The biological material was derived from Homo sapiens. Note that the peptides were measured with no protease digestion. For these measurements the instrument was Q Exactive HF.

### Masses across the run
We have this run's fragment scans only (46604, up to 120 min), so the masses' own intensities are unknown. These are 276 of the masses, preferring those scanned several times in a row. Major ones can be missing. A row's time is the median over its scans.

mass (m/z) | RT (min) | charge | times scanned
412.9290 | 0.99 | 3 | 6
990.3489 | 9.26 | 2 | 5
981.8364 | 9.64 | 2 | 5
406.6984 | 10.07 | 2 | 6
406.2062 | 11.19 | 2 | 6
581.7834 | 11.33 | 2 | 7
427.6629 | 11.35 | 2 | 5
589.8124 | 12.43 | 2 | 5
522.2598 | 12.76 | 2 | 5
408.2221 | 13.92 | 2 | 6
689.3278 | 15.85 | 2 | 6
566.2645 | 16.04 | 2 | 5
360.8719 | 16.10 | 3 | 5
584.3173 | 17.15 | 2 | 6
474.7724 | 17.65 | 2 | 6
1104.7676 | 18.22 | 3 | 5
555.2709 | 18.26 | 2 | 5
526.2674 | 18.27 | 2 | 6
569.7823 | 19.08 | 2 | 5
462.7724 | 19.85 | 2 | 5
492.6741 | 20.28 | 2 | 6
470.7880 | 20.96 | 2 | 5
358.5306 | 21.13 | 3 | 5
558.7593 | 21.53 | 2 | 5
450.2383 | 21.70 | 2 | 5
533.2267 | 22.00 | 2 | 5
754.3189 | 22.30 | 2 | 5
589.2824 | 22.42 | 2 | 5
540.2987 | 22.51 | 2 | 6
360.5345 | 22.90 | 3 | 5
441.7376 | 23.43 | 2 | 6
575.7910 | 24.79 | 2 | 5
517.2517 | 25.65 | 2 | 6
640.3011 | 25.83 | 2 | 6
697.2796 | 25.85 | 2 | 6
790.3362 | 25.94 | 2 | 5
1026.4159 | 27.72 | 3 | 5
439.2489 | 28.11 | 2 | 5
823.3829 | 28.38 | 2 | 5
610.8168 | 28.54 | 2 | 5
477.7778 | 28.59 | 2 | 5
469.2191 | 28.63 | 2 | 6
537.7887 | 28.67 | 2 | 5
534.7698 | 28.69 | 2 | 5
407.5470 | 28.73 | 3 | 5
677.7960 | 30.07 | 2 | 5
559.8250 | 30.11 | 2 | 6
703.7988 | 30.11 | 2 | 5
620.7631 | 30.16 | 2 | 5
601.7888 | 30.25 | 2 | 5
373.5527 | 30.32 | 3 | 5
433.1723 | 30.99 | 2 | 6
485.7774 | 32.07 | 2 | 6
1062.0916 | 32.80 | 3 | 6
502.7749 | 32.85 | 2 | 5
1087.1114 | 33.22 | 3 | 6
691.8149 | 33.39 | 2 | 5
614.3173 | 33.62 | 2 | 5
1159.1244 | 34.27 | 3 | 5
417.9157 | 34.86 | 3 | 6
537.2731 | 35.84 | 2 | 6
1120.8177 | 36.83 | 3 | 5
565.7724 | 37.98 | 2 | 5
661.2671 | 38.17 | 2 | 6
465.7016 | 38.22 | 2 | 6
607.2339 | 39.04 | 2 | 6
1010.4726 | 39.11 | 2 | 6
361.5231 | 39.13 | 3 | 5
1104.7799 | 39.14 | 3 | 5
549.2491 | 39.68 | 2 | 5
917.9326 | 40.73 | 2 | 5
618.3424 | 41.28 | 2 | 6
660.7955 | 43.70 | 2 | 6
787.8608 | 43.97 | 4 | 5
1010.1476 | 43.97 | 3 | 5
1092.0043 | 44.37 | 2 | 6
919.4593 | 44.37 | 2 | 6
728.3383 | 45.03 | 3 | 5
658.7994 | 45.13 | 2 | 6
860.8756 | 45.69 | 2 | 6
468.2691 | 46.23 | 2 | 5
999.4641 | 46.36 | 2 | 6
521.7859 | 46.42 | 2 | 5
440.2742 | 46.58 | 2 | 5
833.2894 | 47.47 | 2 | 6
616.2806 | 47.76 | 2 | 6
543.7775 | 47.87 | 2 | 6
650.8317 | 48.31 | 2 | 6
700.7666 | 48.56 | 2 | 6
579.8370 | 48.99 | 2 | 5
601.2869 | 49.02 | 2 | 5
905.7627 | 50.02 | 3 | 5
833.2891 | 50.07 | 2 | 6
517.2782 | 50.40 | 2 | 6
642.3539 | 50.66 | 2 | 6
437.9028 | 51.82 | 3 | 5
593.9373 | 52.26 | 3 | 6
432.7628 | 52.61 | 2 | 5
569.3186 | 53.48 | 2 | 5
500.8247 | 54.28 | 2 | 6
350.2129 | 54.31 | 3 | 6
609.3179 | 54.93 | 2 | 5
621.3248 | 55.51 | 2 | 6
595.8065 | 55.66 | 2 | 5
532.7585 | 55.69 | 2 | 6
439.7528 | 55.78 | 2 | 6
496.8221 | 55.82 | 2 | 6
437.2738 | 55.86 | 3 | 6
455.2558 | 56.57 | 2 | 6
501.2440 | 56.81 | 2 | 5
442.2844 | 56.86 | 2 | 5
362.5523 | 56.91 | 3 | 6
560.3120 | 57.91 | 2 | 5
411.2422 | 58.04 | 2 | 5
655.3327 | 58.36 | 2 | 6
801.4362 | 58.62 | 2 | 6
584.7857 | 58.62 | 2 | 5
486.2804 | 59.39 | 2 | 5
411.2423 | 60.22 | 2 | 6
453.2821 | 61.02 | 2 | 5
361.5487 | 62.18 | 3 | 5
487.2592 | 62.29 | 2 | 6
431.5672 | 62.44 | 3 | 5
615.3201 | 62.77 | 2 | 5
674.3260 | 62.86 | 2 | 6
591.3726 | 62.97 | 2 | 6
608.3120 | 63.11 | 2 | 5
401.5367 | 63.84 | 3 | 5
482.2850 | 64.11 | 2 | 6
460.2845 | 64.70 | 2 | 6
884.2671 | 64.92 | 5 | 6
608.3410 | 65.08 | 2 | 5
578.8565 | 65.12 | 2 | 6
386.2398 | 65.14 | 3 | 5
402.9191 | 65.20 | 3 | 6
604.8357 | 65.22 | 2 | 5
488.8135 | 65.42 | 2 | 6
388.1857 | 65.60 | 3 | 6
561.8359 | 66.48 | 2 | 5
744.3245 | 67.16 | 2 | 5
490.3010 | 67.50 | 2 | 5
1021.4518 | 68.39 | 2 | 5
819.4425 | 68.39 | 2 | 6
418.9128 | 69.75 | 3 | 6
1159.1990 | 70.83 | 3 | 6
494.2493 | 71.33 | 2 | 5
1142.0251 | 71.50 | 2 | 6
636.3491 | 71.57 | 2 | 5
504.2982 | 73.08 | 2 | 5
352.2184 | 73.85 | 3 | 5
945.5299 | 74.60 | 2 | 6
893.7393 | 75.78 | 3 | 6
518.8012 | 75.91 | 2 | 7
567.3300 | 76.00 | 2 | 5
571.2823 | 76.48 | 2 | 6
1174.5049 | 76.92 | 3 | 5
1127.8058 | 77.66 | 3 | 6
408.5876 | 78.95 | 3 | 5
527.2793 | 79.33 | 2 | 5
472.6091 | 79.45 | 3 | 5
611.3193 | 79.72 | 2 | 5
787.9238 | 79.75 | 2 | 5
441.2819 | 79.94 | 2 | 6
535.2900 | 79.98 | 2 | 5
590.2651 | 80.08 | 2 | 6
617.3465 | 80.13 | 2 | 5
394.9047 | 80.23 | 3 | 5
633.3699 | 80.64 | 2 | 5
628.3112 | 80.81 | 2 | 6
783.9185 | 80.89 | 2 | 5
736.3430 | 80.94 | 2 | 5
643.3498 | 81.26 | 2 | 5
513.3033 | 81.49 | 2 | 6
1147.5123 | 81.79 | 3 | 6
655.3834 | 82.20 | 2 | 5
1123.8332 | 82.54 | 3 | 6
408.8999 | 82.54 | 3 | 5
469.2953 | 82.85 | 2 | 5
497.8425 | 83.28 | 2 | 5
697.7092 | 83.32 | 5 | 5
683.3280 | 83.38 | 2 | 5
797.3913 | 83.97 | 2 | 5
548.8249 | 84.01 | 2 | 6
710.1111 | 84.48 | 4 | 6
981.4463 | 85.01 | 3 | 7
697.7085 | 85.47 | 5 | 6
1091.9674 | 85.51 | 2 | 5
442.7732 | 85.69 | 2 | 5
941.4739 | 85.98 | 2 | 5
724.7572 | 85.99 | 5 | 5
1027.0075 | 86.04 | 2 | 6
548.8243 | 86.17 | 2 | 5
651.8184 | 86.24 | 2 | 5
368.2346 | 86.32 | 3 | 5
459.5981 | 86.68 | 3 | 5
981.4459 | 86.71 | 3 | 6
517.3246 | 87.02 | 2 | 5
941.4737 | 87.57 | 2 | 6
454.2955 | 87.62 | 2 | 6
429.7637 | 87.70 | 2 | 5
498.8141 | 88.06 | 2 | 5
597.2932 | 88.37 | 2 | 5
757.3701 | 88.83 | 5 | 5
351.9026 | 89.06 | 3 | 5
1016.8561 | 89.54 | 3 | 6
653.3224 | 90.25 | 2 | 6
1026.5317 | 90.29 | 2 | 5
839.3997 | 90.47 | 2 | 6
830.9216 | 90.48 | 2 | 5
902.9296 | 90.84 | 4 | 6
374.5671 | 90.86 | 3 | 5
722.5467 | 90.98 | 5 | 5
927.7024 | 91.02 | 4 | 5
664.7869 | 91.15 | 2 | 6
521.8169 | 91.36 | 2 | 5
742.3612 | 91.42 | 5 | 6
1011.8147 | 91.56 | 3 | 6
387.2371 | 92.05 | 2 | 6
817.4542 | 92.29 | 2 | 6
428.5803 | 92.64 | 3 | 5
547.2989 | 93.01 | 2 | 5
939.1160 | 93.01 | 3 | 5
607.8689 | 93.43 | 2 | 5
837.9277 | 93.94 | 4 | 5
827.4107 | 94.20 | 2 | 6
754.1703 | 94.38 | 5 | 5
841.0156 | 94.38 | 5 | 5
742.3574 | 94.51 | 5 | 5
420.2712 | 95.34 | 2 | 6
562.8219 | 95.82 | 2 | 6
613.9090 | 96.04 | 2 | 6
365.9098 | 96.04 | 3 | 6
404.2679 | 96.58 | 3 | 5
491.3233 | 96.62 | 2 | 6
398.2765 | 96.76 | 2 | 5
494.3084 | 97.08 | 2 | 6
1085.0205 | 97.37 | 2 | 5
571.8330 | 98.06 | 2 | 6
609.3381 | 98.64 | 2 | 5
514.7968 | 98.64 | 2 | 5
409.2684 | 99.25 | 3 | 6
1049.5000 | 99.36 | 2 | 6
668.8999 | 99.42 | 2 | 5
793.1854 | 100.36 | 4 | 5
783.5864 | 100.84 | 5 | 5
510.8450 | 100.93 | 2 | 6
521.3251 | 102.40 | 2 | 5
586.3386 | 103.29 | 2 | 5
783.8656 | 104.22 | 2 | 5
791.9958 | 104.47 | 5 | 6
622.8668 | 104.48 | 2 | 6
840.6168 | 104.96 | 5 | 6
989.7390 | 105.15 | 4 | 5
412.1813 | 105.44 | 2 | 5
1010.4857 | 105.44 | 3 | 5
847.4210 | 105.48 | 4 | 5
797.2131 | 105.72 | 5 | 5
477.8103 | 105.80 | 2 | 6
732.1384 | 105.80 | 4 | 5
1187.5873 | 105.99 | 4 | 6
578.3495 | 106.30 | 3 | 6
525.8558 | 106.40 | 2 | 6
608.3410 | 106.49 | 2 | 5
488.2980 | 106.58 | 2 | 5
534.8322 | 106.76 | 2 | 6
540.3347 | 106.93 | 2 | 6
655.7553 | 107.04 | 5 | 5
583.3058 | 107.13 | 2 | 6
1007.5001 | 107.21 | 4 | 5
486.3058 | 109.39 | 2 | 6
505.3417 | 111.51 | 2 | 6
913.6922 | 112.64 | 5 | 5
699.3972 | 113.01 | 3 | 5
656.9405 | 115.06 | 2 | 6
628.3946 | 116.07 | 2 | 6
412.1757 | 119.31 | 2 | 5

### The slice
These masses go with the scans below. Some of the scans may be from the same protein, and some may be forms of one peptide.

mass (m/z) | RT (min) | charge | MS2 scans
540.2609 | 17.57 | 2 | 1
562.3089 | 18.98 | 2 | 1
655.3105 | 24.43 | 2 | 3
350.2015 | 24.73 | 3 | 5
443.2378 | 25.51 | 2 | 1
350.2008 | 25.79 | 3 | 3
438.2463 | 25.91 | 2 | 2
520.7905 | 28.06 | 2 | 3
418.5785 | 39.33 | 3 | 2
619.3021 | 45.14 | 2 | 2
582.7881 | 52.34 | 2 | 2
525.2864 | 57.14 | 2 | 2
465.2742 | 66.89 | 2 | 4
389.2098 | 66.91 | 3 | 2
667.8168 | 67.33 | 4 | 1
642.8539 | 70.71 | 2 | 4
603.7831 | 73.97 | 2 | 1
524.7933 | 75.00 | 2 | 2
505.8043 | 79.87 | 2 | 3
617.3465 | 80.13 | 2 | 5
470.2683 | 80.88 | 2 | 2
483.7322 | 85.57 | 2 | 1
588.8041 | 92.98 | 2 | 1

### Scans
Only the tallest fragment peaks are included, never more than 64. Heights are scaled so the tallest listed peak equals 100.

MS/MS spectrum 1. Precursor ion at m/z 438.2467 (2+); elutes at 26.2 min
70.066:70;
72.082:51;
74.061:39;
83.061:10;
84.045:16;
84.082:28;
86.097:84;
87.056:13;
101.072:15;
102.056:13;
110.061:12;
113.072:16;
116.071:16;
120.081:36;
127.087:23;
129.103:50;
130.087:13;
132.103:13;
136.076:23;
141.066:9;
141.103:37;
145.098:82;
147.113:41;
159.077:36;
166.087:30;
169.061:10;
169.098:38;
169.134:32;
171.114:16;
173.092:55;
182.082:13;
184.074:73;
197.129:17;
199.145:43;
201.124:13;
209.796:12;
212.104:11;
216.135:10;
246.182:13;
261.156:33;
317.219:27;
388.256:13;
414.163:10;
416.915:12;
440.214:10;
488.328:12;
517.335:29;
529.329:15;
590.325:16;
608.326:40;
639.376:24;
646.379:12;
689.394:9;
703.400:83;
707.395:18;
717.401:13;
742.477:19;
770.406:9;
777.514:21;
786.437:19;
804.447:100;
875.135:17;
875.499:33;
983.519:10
Ions assigned:
immonium V 72.08
immonium T 74.06
immonium E-H2O 84.05
immonium K-NH3 84.08
immonium L/I 86.10
immonium E 102.06
y(1)-H2O+ 129.10
y(1)-NH3+ 130.09
a(2)+ 145.10
y(1)+ 147.11
b(2)+ 173.09
b(3)-H2O+ 212.10
y(2)+ 246.18
y(3)+ 317.22
y(5)+ 517.34
y(6)+ 646.38
y(7)+ 703.40
y(8)-H2O+ 786.44
y(8)+ 804.45
Top candidate: ATGESIAVK
Chance of being right: 0.99
Source protein: Protein artemis (DCLRE1C, Q96SD1)

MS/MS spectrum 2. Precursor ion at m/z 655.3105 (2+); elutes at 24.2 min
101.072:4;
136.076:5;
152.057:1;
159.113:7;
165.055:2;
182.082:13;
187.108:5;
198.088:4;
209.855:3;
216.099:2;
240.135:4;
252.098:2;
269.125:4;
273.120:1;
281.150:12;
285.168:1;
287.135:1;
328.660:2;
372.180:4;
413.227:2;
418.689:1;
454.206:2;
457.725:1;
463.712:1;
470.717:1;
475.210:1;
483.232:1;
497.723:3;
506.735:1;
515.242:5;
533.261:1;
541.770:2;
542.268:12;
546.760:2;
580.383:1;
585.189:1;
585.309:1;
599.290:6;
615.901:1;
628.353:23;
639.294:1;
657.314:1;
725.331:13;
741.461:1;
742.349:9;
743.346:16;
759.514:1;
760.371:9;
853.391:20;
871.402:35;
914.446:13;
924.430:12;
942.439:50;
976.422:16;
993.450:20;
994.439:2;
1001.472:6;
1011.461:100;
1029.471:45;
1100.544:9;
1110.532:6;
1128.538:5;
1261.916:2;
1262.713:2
Ions assigned:
immonium Q 101.07
immonium Y 136.08
int(SV-CO) 159.11
y(1)+ 182.08
int(SV) 187.11
int(SQ-H2O) 198.09
int(SQ) 216.10
int(SQA-H2O) 269.13
int(GSQ) 273.12
y(2)+ 281.15
b(2)+ 285.17
int(SQA) 287.14
b(6)++ 328.66
b(7)++ 372.18
b(3)+ 413.23
b(10)++ 515.24
b(4)+ 542.27
b(5)+ 599.29
b(7)-H2O+ 725.33
b(7)+ 743.35
b(8)-H2O+ 853.39
b(8)+ 871.40
a(9)+ 914.45
b(9)-H2O+ 924.43
b(9)+ 942.44
a(10)+ 1001.47
b(10)-H2O+ 1011.46
b(10)+ 1029.47
a(11)+ 1100.54
b(11)-H2O+ 1110.53
b(11)+ 1128.54
Top candidate: RQQEGGSQASVY
Chance of being right: 0.99
Source protein: Activating molecule in BECN1-regulated autophagy protein 1 (AMBRA1, Q9C0C7)

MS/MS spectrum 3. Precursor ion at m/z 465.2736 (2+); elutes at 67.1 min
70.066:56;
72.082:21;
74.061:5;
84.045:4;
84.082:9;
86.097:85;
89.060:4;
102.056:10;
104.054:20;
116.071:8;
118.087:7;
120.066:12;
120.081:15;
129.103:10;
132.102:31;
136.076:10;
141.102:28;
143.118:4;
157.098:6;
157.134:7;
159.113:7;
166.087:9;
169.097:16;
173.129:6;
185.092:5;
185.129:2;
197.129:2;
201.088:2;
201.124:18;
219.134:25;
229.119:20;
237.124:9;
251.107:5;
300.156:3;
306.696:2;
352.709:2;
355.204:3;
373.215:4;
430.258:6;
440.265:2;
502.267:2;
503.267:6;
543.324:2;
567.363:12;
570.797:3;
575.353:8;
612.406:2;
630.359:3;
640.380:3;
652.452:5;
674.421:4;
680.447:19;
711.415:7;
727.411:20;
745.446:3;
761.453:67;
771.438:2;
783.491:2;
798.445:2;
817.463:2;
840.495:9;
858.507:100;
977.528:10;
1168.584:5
Ions assigned:
immonium P 70.07
immonium V 72.08
immonium L/I 86.10
y(1)+ 132.10
a(2)+ 141.10
int(PS-CO) 157.10
b(2)+ 169.10
int(PS) 185.09
y(2)-H2O+ 201.12
y(2)+ 219.13
int(PSVR) 440.27
y(5)+ 575.35
int(PSVRSL) 640.38
y(6)+ 674.42
b(7)+ 711.42
y(7)+ 761.45
b(8)+ 798.45
y(8)-H2O+ 840.50
y(8)+ 858.51
Top candidate: APSVRSLSL
Chance of being right: 0.99
Source protein: Plakophilin-3 (PKP3, Q9Y446)

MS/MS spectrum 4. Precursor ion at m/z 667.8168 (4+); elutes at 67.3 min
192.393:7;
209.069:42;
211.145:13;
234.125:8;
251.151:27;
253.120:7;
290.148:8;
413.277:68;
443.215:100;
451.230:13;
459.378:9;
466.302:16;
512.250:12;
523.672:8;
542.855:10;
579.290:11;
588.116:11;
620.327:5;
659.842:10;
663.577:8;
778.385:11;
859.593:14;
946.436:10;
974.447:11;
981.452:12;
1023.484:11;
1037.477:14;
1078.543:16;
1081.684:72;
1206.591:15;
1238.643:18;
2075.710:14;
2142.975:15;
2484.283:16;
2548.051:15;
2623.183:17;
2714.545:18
Ions assigned:
b(2)+ 251.15
b(5)++ 290.15
y(4)+ 443.22
b(4)+ 451.23
y(9)++ 512.25
b(5)+ 579.29
b(7)+ 778.39
y(17)++ 981.45
y(9)+ 1023.48
Top candidate: IHEAQQAMDIHFHSPAFQHPPTE
Chance of being right: 0.90
Source protein: Clusterin (CLU, P10909)

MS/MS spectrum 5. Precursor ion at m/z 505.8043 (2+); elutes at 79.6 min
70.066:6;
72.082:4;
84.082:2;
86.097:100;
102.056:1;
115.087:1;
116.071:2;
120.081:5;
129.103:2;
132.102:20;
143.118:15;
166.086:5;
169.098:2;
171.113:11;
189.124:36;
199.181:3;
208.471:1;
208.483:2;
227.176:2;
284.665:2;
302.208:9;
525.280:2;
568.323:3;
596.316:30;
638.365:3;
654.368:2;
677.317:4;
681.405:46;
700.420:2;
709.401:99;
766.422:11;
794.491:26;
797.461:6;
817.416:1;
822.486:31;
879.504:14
Ions assigned:
immonium P 70.07
immonium V 72.08
immonium L/I 86.10
y(1)+ 132.10
b(2)+ 169.10
y(2)-H2O+ 171.11
y(2)+ 189.12
int(II-CO) 199.18
int(II) 227.18
y(3)+ 302.21
int(PRDGV) 525.28
a(6)+ 568.32
b(6)+ 596.32
int(PRDGVI) 638.37
a(7)+ 681.41
b(7)+ 709.40
a(8)+ 794.49
b(8)+ 822.49
b(9)+ 879.50
Top candidate: APRDGVIIGL
Chance of being right: 0.99
Source protein: Solute carrier family 38 member 10 (SLC38A10, Q9HBR0)

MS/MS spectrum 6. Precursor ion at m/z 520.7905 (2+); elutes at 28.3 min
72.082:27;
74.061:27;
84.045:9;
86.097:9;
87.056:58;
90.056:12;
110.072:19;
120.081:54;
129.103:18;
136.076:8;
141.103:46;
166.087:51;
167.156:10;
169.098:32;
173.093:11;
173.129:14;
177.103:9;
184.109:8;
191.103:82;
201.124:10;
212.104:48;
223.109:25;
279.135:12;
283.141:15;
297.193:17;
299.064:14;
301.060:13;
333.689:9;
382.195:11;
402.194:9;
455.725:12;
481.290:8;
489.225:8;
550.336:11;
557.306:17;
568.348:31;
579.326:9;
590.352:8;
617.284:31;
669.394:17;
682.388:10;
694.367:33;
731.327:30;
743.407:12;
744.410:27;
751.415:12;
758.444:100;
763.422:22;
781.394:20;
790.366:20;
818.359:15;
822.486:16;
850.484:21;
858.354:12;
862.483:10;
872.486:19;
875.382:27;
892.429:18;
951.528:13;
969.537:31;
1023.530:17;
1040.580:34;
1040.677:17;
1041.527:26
Ions assigned:
immonium V 72.08
immonium T 74.06
immonium N 87.06
y(1)+ 90.06
a(2)+ 141.10
b(2)+ 169.10
y(2)-H2O+ 173.09
y(2)+ 191.10
b(3)+ 283.14
int(PAK) 297.19
int(PAKATV) 568.35
b(6)+ 579.33
y(6)+ 590.35
b(8)+ 751.42
y(8)+ 758.44
a(9)+ 822.49
b(9)+ 850.48
y(9)+ 872.49
b(10)+ 951.53
y(10)+ 969.54
prec+ 1040.58
Top candidate: APNPAKATVTA
Chance of being right: 0.99
Source protein: Double-stranded RNA-binding protein Staufen homolog 1 (STAU1, O95793)

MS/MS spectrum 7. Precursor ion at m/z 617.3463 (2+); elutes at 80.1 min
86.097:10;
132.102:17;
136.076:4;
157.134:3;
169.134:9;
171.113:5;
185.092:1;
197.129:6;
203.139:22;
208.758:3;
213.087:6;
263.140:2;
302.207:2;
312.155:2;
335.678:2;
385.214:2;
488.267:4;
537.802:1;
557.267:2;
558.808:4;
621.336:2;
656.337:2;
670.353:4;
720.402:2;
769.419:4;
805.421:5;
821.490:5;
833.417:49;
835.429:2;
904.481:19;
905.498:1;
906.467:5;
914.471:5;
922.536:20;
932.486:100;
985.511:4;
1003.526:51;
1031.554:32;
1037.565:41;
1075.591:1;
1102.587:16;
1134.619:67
Ions assigned:
immonium L/I 86.10
y(1)+ 132.10
immonium Y 136.08
a(2)+ 169.13
int(VA) 171.11
int(PD-CO) 185.09
b(2)+ 197.13
y(2)+ 203.14
int(PD) 213.09
int(YV) 263.14
y(3)+ 302.21
b(3)+ 312.16
b(7)++ 385.21
int(PDTSR) 557.27
y(10)-H2O++ 558.81
b(6)+ 656.34
int(PDTSRI) 670.35
b(7)+ 769.42
y(7)+ 821.49
b(8)-H2O+ 914.47
y(8)+ 922.54
b(8)+ 932.49
b(9)+ 1031.55
y(9)+ 1037.57
b(10)+ 1102.59
y(10)+ 1134.62
Top candidate: VPDTSRIYVAL
Chance of being right: 0.99
Source protein: Protein UXT (UXT, Q9UBK9)

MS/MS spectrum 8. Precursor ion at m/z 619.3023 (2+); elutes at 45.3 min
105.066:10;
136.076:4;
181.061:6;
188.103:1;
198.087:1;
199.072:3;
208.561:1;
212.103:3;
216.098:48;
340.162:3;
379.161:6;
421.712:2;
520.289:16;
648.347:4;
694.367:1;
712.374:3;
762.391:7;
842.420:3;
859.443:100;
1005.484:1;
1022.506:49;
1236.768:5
Ions assigned:
immonium Y 136.08
a(2)+ 188.10
b(2)-H2O+ 198.09
b(2)-NH3+ 199.07
int(PN) 212.10
b(2)+ 216.10
int(PNQ) 340.16
b(3)+ 379.16
y(7)-NH3++ 421.71
y(4)+ 520.29
y(5)+ 648.35
int(PNQPTR) 694.37
y(6)+ 762.39
y(7)-NH3+ 842.42
y(7)+ 859.44
y(8)-NH3+ 1005.48
y(8)+ 1022.51
Top candidate: SQYPNQPTRF
Chance of being right: 0.99
Source protein: COUP transcription factor 2 (NR2F2, P24468)

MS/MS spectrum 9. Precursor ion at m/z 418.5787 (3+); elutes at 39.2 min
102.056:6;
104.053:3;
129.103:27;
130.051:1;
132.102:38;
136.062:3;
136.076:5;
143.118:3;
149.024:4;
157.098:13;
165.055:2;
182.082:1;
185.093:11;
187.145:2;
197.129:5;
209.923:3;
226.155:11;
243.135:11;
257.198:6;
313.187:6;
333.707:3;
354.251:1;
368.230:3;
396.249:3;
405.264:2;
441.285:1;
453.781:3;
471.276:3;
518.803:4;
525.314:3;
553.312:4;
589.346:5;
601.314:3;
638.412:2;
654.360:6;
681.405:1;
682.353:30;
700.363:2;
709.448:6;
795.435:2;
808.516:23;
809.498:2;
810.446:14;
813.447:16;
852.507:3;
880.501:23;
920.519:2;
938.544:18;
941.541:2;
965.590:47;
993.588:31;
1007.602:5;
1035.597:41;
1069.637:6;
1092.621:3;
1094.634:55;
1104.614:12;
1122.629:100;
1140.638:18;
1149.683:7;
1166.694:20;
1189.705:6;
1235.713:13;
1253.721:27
Ions assigned:
immonium E 102.06
y(1)+ 132.10
b(3)++ 157.10
b(2)+ 185.09
int(PK) 226.16
y(2)-H2O+ 243.14
int(KK) 257.20
b(3)+ 313.19
int(PKK) 354.25
b(4)+ 441.29
y(8)++ 471.28
int(PGREI) 553.31
int(PGREIE) 682.35
y(7)-H2O+ 795.44
y(7)+ 813.45
a(8)+ 852.51
b(8)+ 880.50
y(8)+ 941.54
a(9)+ 965.59
b(9)+ 993.59
y(9)+ 1069.64
a(10)+ 1094.63
b(10)-H2O+ 1104.61
b(10)+ 1122.63
y(10)+ 1166.69
prec+ 1253.72
Top candidate: SPKKPGREIEL
Chance of being right: 0.99
Source protein: Tubulin-specific chaperone E (TBCE, Q15813)

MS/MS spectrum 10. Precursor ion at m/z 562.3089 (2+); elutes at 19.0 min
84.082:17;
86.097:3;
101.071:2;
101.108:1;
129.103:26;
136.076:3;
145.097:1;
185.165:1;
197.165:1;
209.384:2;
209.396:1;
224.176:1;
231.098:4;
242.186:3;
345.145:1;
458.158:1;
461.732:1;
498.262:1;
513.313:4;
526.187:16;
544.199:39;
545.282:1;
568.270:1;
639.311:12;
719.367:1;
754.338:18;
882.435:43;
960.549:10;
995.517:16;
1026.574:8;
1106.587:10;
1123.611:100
Ions assigned:
immonium K-NH3 84.08
immonium L/I 86.10
a(1)+ 101.11
immonium Y 136.08
b(2)-H2O+ 224.18
b(2)+ 242.19
y(8)++ 498.26
y(4)+ 568.27
y(5)+ 639.31
y(6)+ 754.34
y(7)+ 882.44
y(8)+ 995.52
prec+ 1123.61
Top candidate: KLKDATERY
Chance of being right: 0.99
Source protein: Microtubule-actin cross-linking factor 1, isoforms 1/2/3/4/5 (MACF1, Q9UPN3)

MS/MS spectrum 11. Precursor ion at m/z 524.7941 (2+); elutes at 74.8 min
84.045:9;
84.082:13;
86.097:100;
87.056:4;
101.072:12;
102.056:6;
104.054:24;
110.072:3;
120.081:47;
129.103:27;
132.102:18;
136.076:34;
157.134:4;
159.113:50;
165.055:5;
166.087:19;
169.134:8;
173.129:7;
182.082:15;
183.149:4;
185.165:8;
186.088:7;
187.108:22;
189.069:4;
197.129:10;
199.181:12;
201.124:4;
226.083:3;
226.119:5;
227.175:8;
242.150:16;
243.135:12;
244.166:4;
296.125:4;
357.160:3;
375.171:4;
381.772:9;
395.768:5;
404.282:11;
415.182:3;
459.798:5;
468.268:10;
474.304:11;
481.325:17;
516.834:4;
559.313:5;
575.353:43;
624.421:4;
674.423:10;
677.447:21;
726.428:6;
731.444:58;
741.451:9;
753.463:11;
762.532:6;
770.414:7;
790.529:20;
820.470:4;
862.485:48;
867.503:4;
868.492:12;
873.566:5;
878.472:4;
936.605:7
Ions assigned:
immonium L/I 86.10
immonium M 104.05
y(1)+ 132.10
a(2)+ 159.11
int(VT-CO) 173.13
b(2)+ 187.11
int(MG) 189.07
int(VT) 201.12
b(4)-H2O+ 357.16
b(4)+ 375.17
y(4)+ 474.30
y(5)+ 575.35
y(6)+ 674.42
y(7)+ 731.44
y(8)+ 862.49
Top candidate: SVMGVTVSRL
Chance of being right: 0.99
Source protein: Disco-interacting protein 2 homolog B (DIP2B, Q9P265)

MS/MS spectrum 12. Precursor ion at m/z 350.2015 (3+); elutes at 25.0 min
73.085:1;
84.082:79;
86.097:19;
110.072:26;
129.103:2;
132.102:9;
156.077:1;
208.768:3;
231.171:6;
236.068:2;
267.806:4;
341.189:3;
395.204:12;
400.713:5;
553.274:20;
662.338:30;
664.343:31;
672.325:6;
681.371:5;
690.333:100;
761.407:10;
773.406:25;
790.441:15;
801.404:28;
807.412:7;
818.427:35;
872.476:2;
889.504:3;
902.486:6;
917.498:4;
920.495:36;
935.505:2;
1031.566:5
Ions assigned: none
Top candidate: no peptide assigned

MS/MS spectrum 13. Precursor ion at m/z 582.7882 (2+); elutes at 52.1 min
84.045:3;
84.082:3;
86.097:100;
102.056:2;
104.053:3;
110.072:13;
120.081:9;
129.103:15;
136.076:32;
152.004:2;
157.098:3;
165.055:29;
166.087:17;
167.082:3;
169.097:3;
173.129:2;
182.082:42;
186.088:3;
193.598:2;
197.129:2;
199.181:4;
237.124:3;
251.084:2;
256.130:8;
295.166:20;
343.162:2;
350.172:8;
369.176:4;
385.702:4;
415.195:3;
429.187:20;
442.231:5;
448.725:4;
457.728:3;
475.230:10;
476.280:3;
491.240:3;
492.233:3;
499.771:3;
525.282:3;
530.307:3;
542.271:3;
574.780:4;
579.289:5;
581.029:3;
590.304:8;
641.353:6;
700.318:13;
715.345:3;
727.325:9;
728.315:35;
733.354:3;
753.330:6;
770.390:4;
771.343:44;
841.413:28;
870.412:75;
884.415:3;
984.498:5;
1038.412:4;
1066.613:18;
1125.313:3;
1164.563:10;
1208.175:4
Ions assigned:
immonium Q-NH3 84.05
immonium L/I 86.10
immonium H 110.07
immonium Y 136.08
y(1)+ 182.08
y(2)+ 295.17
int(PSSA) 343.16
b(3)+ 429.19
int(PSSAV) 442.23
b(7)-H2O+ 753.33
b(7)+ 771.34
b(8)+ 870.41
prec+ 1164.56
Top candidate: YQHPSSAVLY
Chance of being right: 0.95
Source protein: Heparan-alpha-glucosaminide N-acetyltransferase (HGSNAT, Q68CP4)

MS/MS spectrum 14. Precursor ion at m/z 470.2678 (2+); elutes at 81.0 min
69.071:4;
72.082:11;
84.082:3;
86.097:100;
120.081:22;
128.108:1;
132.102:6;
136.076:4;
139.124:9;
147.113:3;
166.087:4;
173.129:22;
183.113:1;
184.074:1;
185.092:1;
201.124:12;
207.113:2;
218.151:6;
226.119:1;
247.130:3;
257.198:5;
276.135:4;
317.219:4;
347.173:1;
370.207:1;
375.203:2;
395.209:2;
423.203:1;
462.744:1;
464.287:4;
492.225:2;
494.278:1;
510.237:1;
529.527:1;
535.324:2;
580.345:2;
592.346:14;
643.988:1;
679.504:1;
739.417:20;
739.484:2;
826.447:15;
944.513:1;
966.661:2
Ions assigned:
immonium V 72.08
immonium K-NH3 84.08
immonium L/I 86.10
immonium F 120.08
y(1)+ 147.11
a(2)+ 173.13
b(2)-H2O+ 183.11
b(2)+ 201.12
y(2)+ 218.15
int(FGA) 276.14
y(3)+ 317.22
y(7)++ 370.21
int(GAFV) 375.20
int(FGAF) 423.20
y(4)+ 464.29
y(5)+ 535.32
y(6)+ 592.35
y(7)+ 739.42
y(8)+ 826.45
Top candidate: ISFGAFVAK
Chance of being right: 0.99
Source protein: Induced myeloid leukemia cell differentiation protein Mcl-1 (MCL1, Q07820)

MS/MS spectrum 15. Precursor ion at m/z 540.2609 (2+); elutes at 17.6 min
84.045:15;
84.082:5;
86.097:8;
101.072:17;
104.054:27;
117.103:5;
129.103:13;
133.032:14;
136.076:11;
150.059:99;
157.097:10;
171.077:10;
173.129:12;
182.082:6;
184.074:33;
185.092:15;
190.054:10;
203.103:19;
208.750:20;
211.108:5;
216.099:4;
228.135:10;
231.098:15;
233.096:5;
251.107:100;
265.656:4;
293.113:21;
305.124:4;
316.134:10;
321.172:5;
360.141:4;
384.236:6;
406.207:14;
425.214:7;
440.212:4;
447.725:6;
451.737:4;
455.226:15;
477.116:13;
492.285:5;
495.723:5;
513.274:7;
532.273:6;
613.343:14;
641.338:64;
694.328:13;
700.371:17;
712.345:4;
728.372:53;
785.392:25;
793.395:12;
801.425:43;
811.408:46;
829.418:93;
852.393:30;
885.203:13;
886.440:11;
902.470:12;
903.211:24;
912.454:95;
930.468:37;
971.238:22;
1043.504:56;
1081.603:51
Ions assigned:
immonium E-H2O 84.05
immonium Q 101.07
immonium M 104.05
y(1)+ 150.06
int(TT-H2O) 185.09
int(TT) 203.10
b(2)-NH3+ 211.11
int(QS) 216.10
b(2)+ 228.14
y(2)-H2O+ 233.10
y(2)+ 251.11
b(5)++ 321.17
b(3)+ 384.24
b(7)-H2O++ 406.21
b(4)+ 513.27
a(5)+ 613.34
b(5)+ 641.34
a(6)+ 700.37
b(6)+ 728.37
a(7)+ 801.43
b(7)-H2O+ 811.41
b(7)+ 829.42
y(7)+ 852.39
a(8)+ 902.47
b(8)-H2O+ 912.45
b(8)+ 930.47
Top candidate: VQREQSTTM
Chance of being right: 0.99
Source protein: Activating molecule in BECN1-regulated autophagy protein 1 (AMBRA1, Q9C0C7)

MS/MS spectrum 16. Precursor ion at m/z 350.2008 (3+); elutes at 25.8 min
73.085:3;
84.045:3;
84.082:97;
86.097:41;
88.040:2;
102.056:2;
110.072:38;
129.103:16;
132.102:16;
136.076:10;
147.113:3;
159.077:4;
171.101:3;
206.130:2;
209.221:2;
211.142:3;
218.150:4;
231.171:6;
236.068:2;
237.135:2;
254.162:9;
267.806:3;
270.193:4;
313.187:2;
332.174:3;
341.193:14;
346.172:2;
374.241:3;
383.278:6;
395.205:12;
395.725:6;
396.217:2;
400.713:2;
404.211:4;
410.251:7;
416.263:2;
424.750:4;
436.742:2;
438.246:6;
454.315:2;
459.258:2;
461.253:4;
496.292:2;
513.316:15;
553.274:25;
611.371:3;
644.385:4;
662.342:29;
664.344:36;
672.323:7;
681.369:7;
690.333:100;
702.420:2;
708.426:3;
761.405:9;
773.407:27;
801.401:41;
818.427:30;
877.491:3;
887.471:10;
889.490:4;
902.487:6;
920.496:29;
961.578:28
Ions assigned:
immonium K-NH3 84.08
immonium L/I 86.10
immonium D 88.04
immonium H 110.07
y(1)-H2O+ 129.10
y(1)+ 147.11
b(3)++ 171.10
b(2)-NH3+ 237.14
b(2)+ 254.16
b(3)+ 341.19
b(7)++ 395.21
a(4)+ 410.25
b(4)+ 438.25
b(5)+ 553.27
a(6)+ 662.34
b(6)-H2O+ 672.32
b(6)+ 690.33
b(8)+ 902.49
Top candidate: PRSPDHVLK
Chance of being right: 0.90
Competing matches: KPRSPDHVL (prob. 0.10)
Source protein: Microtubule-actin cross-linking factor 1, isoforms 1/2/3/4/5 (MACF1, Q9UPN3)

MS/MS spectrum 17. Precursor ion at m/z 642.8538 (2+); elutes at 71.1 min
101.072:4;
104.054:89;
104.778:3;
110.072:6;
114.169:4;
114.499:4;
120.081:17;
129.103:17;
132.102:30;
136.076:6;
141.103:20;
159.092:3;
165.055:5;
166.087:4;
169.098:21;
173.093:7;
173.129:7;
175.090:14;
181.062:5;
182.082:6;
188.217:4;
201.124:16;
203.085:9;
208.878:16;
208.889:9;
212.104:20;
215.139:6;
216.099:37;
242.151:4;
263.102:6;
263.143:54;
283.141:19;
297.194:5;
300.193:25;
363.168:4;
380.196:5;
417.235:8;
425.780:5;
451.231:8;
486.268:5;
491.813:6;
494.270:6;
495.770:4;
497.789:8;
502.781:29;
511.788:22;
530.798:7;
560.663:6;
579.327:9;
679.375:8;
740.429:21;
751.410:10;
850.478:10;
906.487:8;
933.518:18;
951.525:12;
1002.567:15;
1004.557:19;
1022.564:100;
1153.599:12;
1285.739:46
Relative to scan 6, the neutral mass is about 244.13 Da heavier. Shared peaks include that scan's b(2)+, b(3)+, b(6)+, b(8)+, b(9)+ and b(10)+. Shifted by that mass: that scan's y(8)+ to 1002.57 (y(10)+ here).
Ions assigned:
immonium M 104.05
y(1)+ 132.10
a(2)+ 141.10
b(2)+ 169.10
int(AT) 173.09
int(TV-CO) 173.13
int(AM-CO) 175.09
int(TV) 201.12
int(AM) 203.09
int(PN) 212.10
y(2)+ 263.14
b(3)+ 283.14
int(PAK) 297.19
b(4)-NH3+ 363.17
b(4)+ 380.20
b(9)-NH3++ 417.24
b(5)+ 451.23
b(11)-H2O++ 502.78
b(11)++ 511.79
b(6)+ 579.33
b(8)+ 751.41
b(9)+ 850.48
b(10)-H2O+ 933.52
b(10)+ 951.53
y(10)+ 1002.57
b(11)-H2O+ 1004.56
b(11)+ 1022.56
b(12)+ 1153.60
Top candidate: APNPAKATVTAMI
Chance of being right: 0.99
Source protein: Double-stranded RNA-binding protein Staufen homolog 1 (STAU1, O95793)

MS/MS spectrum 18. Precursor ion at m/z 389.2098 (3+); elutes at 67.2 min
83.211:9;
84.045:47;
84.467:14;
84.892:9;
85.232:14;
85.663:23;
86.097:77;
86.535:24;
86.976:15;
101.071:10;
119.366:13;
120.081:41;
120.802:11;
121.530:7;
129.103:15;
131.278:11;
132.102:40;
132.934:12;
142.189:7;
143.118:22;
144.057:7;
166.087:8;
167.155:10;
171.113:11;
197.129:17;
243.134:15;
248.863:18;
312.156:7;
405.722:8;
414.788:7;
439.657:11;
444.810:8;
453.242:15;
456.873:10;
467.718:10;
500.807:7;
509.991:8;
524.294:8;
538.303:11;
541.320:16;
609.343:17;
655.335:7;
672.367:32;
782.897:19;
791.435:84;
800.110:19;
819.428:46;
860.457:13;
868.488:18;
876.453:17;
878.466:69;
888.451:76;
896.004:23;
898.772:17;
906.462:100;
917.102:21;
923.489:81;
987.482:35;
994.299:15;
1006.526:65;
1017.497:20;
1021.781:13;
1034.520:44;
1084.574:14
Ions assigned:
immonium E-H2O 84.05
immonium L/I 86.10
immonium Q 101.07
b(2)-NH3++ 120.08
y(1)+ 132.10
y(2)-NH3+ 243.13
b(4)-NH3+ 524.29
b(4)+ 541.32
b(5)-NH3+ 655.34
b(5)+ 672.37
a(6)+ 791.44
b(6)+ 819.43
a(7)+ 878.47
b(7)-H2O+ 888.45
b(7)+ 906.46
a(8)+ 1006.53
b(8)-NH3+ 1017.50
b(8)+ 1034.52
Top candidate: RVREMFSQL
Chance of being right: 0.98
Source protein: Microtubule-actin cross-linking factor 1, isoforms 1/2/3/4/5 (MACF1, Q9UPN3)

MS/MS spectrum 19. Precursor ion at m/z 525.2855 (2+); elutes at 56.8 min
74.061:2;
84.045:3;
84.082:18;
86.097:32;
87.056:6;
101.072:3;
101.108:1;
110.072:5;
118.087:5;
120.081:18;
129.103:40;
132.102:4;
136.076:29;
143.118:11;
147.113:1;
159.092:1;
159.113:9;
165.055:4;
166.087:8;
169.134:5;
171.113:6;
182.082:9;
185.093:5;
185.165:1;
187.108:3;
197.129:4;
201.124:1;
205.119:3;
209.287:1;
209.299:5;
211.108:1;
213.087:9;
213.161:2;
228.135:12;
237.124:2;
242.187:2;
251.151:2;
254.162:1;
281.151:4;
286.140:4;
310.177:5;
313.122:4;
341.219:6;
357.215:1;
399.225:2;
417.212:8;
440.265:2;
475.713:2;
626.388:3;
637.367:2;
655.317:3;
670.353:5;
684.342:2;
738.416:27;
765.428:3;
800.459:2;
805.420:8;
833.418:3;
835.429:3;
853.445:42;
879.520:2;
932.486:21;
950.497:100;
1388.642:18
Relative to scan 7, this peptide measures about 184.12 Da lighter. Shared peaks include scan 7's b(2)+ and b(8)+. Shifted by that mass: scan 7's y(3)+ to 118.09 (y(1)+ here), y(7)+ to 637.37 (y(5)+ here), y(8)+ to 738.42 (y(6)+ here), y(9)+ to 853.45 (y(7)+ here), y(10)+ to 950.50 (y(8)+ here).
Ions assigned:
immonium T 74.06
immonium L/I 86.10
y(1)+ 118.09
immonium Y 136.08
a(2)+ 169.13
int(PD-CO) 185.09
b(2)+ 197.13
int(PD) 213.09
y(2)+ 281.15
y(5)+ 637.37
int(PDTSRI) 670.35
y(6)+ 738.42
y(7)-H2O+ 835.43
y(7)+ 853.45
b(8)+ 932.49
y(8)+ 950.50
Top candidate: VPDTSRIYV
Chance of being right: 0.99
Source protein: Protein UXT (UXT, Q9UBK9)

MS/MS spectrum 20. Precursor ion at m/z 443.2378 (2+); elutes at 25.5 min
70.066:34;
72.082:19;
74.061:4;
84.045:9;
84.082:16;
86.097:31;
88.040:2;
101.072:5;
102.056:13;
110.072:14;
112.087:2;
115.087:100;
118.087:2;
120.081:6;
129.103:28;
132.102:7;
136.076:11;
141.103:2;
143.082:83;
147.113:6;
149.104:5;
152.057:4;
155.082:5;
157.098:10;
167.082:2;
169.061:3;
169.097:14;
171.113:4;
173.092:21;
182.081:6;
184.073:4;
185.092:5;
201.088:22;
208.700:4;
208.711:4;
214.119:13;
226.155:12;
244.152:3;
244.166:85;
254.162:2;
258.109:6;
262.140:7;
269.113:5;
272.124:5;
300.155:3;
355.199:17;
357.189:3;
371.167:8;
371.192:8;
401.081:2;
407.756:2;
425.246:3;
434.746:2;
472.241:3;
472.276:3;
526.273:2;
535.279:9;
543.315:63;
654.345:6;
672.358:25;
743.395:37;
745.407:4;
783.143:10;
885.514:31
Ions assigned:
immonium P 70.07
immonium E-H2O 84.05
immonium K-NH3 84.08
immonium L/I 86.10
immonium E 102.06
a(2)+ 115.09
y(1)-H2O+ 129.10
b(2)+ 143.08
y(1)+ 147.11
int(GL) 171.11
int(AE-CO) 173.09
int(AE) 201.09
b(3)+ 214.12
y(2)-H2O+ 226.16
y(2)+ 244.17
int(AEG) 258.11
int(AAE) 272.12
int(EGL) 300.16
y(3)-H2O+ 355.20
int(AEGL) 371.19
y(5)+ 543.32
y(6)-H2O+ 654.35
y(6)+ 672.36
y(7)+ 743.40
Top candidate: AAAEGLEPK
Chance of being right: 0.99
Source protein: Protein phosphatase inhibitor 2 family member B (PPP1R2B, Q6NXS1) (or a close relative)

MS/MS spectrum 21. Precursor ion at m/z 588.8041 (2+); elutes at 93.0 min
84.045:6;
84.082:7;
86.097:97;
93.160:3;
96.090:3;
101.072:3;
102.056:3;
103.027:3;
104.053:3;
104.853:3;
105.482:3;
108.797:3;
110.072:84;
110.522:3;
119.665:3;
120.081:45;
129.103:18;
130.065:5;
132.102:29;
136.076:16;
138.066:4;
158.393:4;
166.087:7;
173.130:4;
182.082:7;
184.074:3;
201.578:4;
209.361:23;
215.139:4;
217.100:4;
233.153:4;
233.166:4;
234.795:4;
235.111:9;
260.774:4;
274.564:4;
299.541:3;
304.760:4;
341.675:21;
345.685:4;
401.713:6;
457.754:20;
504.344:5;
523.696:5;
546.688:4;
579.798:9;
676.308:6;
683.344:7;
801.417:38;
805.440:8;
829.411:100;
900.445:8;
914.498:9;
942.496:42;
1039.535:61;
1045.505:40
Ions assigned:
immonium Q-NH3 84.05
immonium L/I 86.10
immonium Q 101.07
immonium H 110.07
immonium F 120.08
y(1)+ 132.10
immonium Y 136.08
y(2)-H2O+ 217.10
y(2)+ 235.11
b(5)++ 341.68
prec-H2O++ 579.80
a(6)+ 801.42
int(PRYQFL) 805.44
b(6)+ 829.41
a(7)+ 914.50
b(7)+ 942.50
y(8)+ 1039.54
b(8)+ 1045.51
Top candidate: HPRYQFLCL
Chance of being right: 0.95
Source protein: Tubulin-specific chaperone E (TBCE, Q15813)

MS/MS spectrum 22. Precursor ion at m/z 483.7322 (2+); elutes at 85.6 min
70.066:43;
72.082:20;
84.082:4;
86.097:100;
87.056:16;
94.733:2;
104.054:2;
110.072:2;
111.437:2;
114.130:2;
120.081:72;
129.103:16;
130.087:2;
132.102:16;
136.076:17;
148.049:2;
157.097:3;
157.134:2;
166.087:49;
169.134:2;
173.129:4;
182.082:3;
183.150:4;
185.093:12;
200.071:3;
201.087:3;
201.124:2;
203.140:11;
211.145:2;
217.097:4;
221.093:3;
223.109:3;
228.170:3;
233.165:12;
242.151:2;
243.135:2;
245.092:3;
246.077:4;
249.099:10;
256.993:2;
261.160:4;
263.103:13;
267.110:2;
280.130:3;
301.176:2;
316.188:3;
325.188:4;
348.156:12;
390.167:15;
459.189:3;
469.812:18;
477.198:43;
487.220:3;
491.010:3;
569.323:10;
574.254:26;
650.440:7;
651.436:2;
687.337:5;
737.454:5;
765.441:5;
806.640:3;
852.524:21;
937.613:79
Ions assigned:
immonium P 70.07
immonium L/I 86.10
immonium N 87.06
immonium F 120.08
immonium Y 136.08
a(2)+ 157.10
y(1)+ 166.09
int(PL-CO) 183.15
b(2)+ 185.09
int(PL) 211.15
y(2)-NH3+ 263.10
y(2)+ 280.13
int(PLN) 325.19
b(3)+ 348.16
int(PYE) 390.17
b(4)-H2O+ 459.19
b(4)+ 477.20
int(PYEP) 487.22
b(5)+ 574.25
b(6)+ 687.34
Top candidate: SPYEPLNF
Chance of being right: 0.99
Source protein: Clusterin (CLU, P10909)

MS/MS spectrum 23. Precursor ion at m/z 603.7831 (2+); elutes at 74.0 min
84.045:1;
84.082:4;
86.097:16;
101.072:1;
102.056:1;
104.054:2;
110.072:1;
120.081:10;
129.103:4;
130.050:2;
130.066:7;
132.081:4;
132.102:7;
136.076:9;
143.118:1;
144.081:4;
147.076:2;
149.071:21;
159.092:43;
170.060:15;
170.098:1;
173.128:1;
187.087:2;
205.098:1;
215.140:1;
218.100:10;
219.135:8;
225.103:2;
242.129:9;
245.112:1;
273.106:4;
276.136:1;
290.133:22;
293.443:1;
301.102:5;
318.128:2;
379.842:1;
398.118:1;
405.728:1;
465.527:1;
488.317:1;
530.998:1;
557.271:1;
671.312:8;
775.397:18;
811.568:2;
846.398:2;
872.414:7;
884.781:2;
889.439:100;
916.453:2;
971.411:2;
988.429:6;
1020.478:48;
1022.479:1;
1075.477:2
Ions assigned:
immonium L/I 86.10
immonium M 104.05
y(1)+ 132.10
immonium W 159.09
y(2)+ 219.14
a(2)+ 290.13
b(2)+ 318.13
y(7)+ 775.40
y(8)-NH3+ 872.41
y(8)+ 889.44
b(8)-NH3+ 971.41
b(8)+ 988.43
y(9)+ 1020.48
Top candidate: WMNGDRIDSL
Chance of being right: 0.99
Source protein: Clusterin (CLU, P10909)

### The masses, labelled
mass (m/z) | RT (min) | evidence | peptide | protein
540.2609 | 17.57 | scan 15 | VQREQSTTM | AMBRA1
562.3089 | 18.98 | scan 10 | KLKDATERY | MACF1
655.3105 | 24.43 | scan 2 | RQQEGGSQASVY | AMBRA1
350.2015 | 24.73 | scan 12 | unassigned | -
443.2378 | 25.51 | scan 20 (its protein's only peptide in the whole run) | AAAEGLEPK | PPP1R2B (or a close relative) (rests on one peptide)
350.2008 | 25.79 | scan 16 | PRSPDHVLK | MACF1
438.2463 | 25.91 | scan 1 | ATGESIAVK | DCLRE1C
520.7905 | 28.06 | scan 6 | APNPAKATVTA | STAU1
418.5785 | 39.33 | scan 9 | SPKKPGREIEL | TBCE
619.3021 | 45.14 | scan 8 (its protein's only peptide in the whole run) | SQYPNQPTRF | NR2F2 (rests on one peptide)
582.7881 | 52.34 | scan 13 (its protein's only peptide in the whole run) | YQHPSSAVLY | HGSNAT (rests on one peptide)
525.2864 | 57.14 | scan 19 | VPDTSRIYV | UXT
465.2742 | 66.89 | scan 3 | APSVRSLSL | PKP3
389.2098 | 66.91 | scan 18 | RVREMFSQL | MACF1
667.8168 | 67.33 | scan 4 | IHEAQQAMDIHFHSPAFQHPPTE | CLU
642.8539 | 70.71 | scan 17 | APNPAKATVTAMI | STAU1
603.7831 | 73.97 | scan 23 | WMNGDRIDSL | CLU
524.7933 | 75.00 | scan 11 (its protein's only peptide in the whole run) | SVMGVTVSRL | DIP2B (rests on one peptide)
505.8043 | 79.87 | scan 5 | APRDGVIIGL | SLC38A10
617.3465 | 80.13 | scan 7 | VPDTSRIYVAL | UXT
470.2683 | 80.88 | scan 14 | ISFGAFVAK | MCL1
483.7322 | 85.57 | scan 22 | SPYEPLNF | CLU
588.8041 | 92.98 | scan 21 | HPRYQFLCL | TBCE

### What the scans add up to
- Scans 2 and 15: 2 peptides of Activating molecule in BECN1-regulated autophagy protein 1 (AMBRA1, Q9C0C7). These scans cover residues 452-463 and 1164-1172 of its 1298 residues.
- Scans 4, 22 and 23: 3 peptides of Clusterin (CLU, P10909). These scans cover residues 153-162, 233-240 and 251-273 of its 449 residues.
- Scans 6 and 17: 2 peptides of Double-stranded RNA-binding protein Staufen homolog 1 (STAU1, O95793). These scans cover residues 443-455 of its 577 residues.
- Scans 7 and 19: 2 peptides of Protein UXT (UXT, Q9UBK9). These scans cover residues 83-93 of its 157 residues.
- Scans 9 and 21: 2 peptides of Tubulin-specific chaperone E (TBCE, Q15813). These scans cover residues 415-423 and 495-505 of its 527 residues.
- Scans 10, 16 and 18: 3 peptides of Microtubule-actin cross-linking factor 1, isoforms 1/2/3/4/5 (MACF1, Q9UPN3). These scans cover residues 860-868, 3972-3980 and 5132-5140 of its 7388 residues.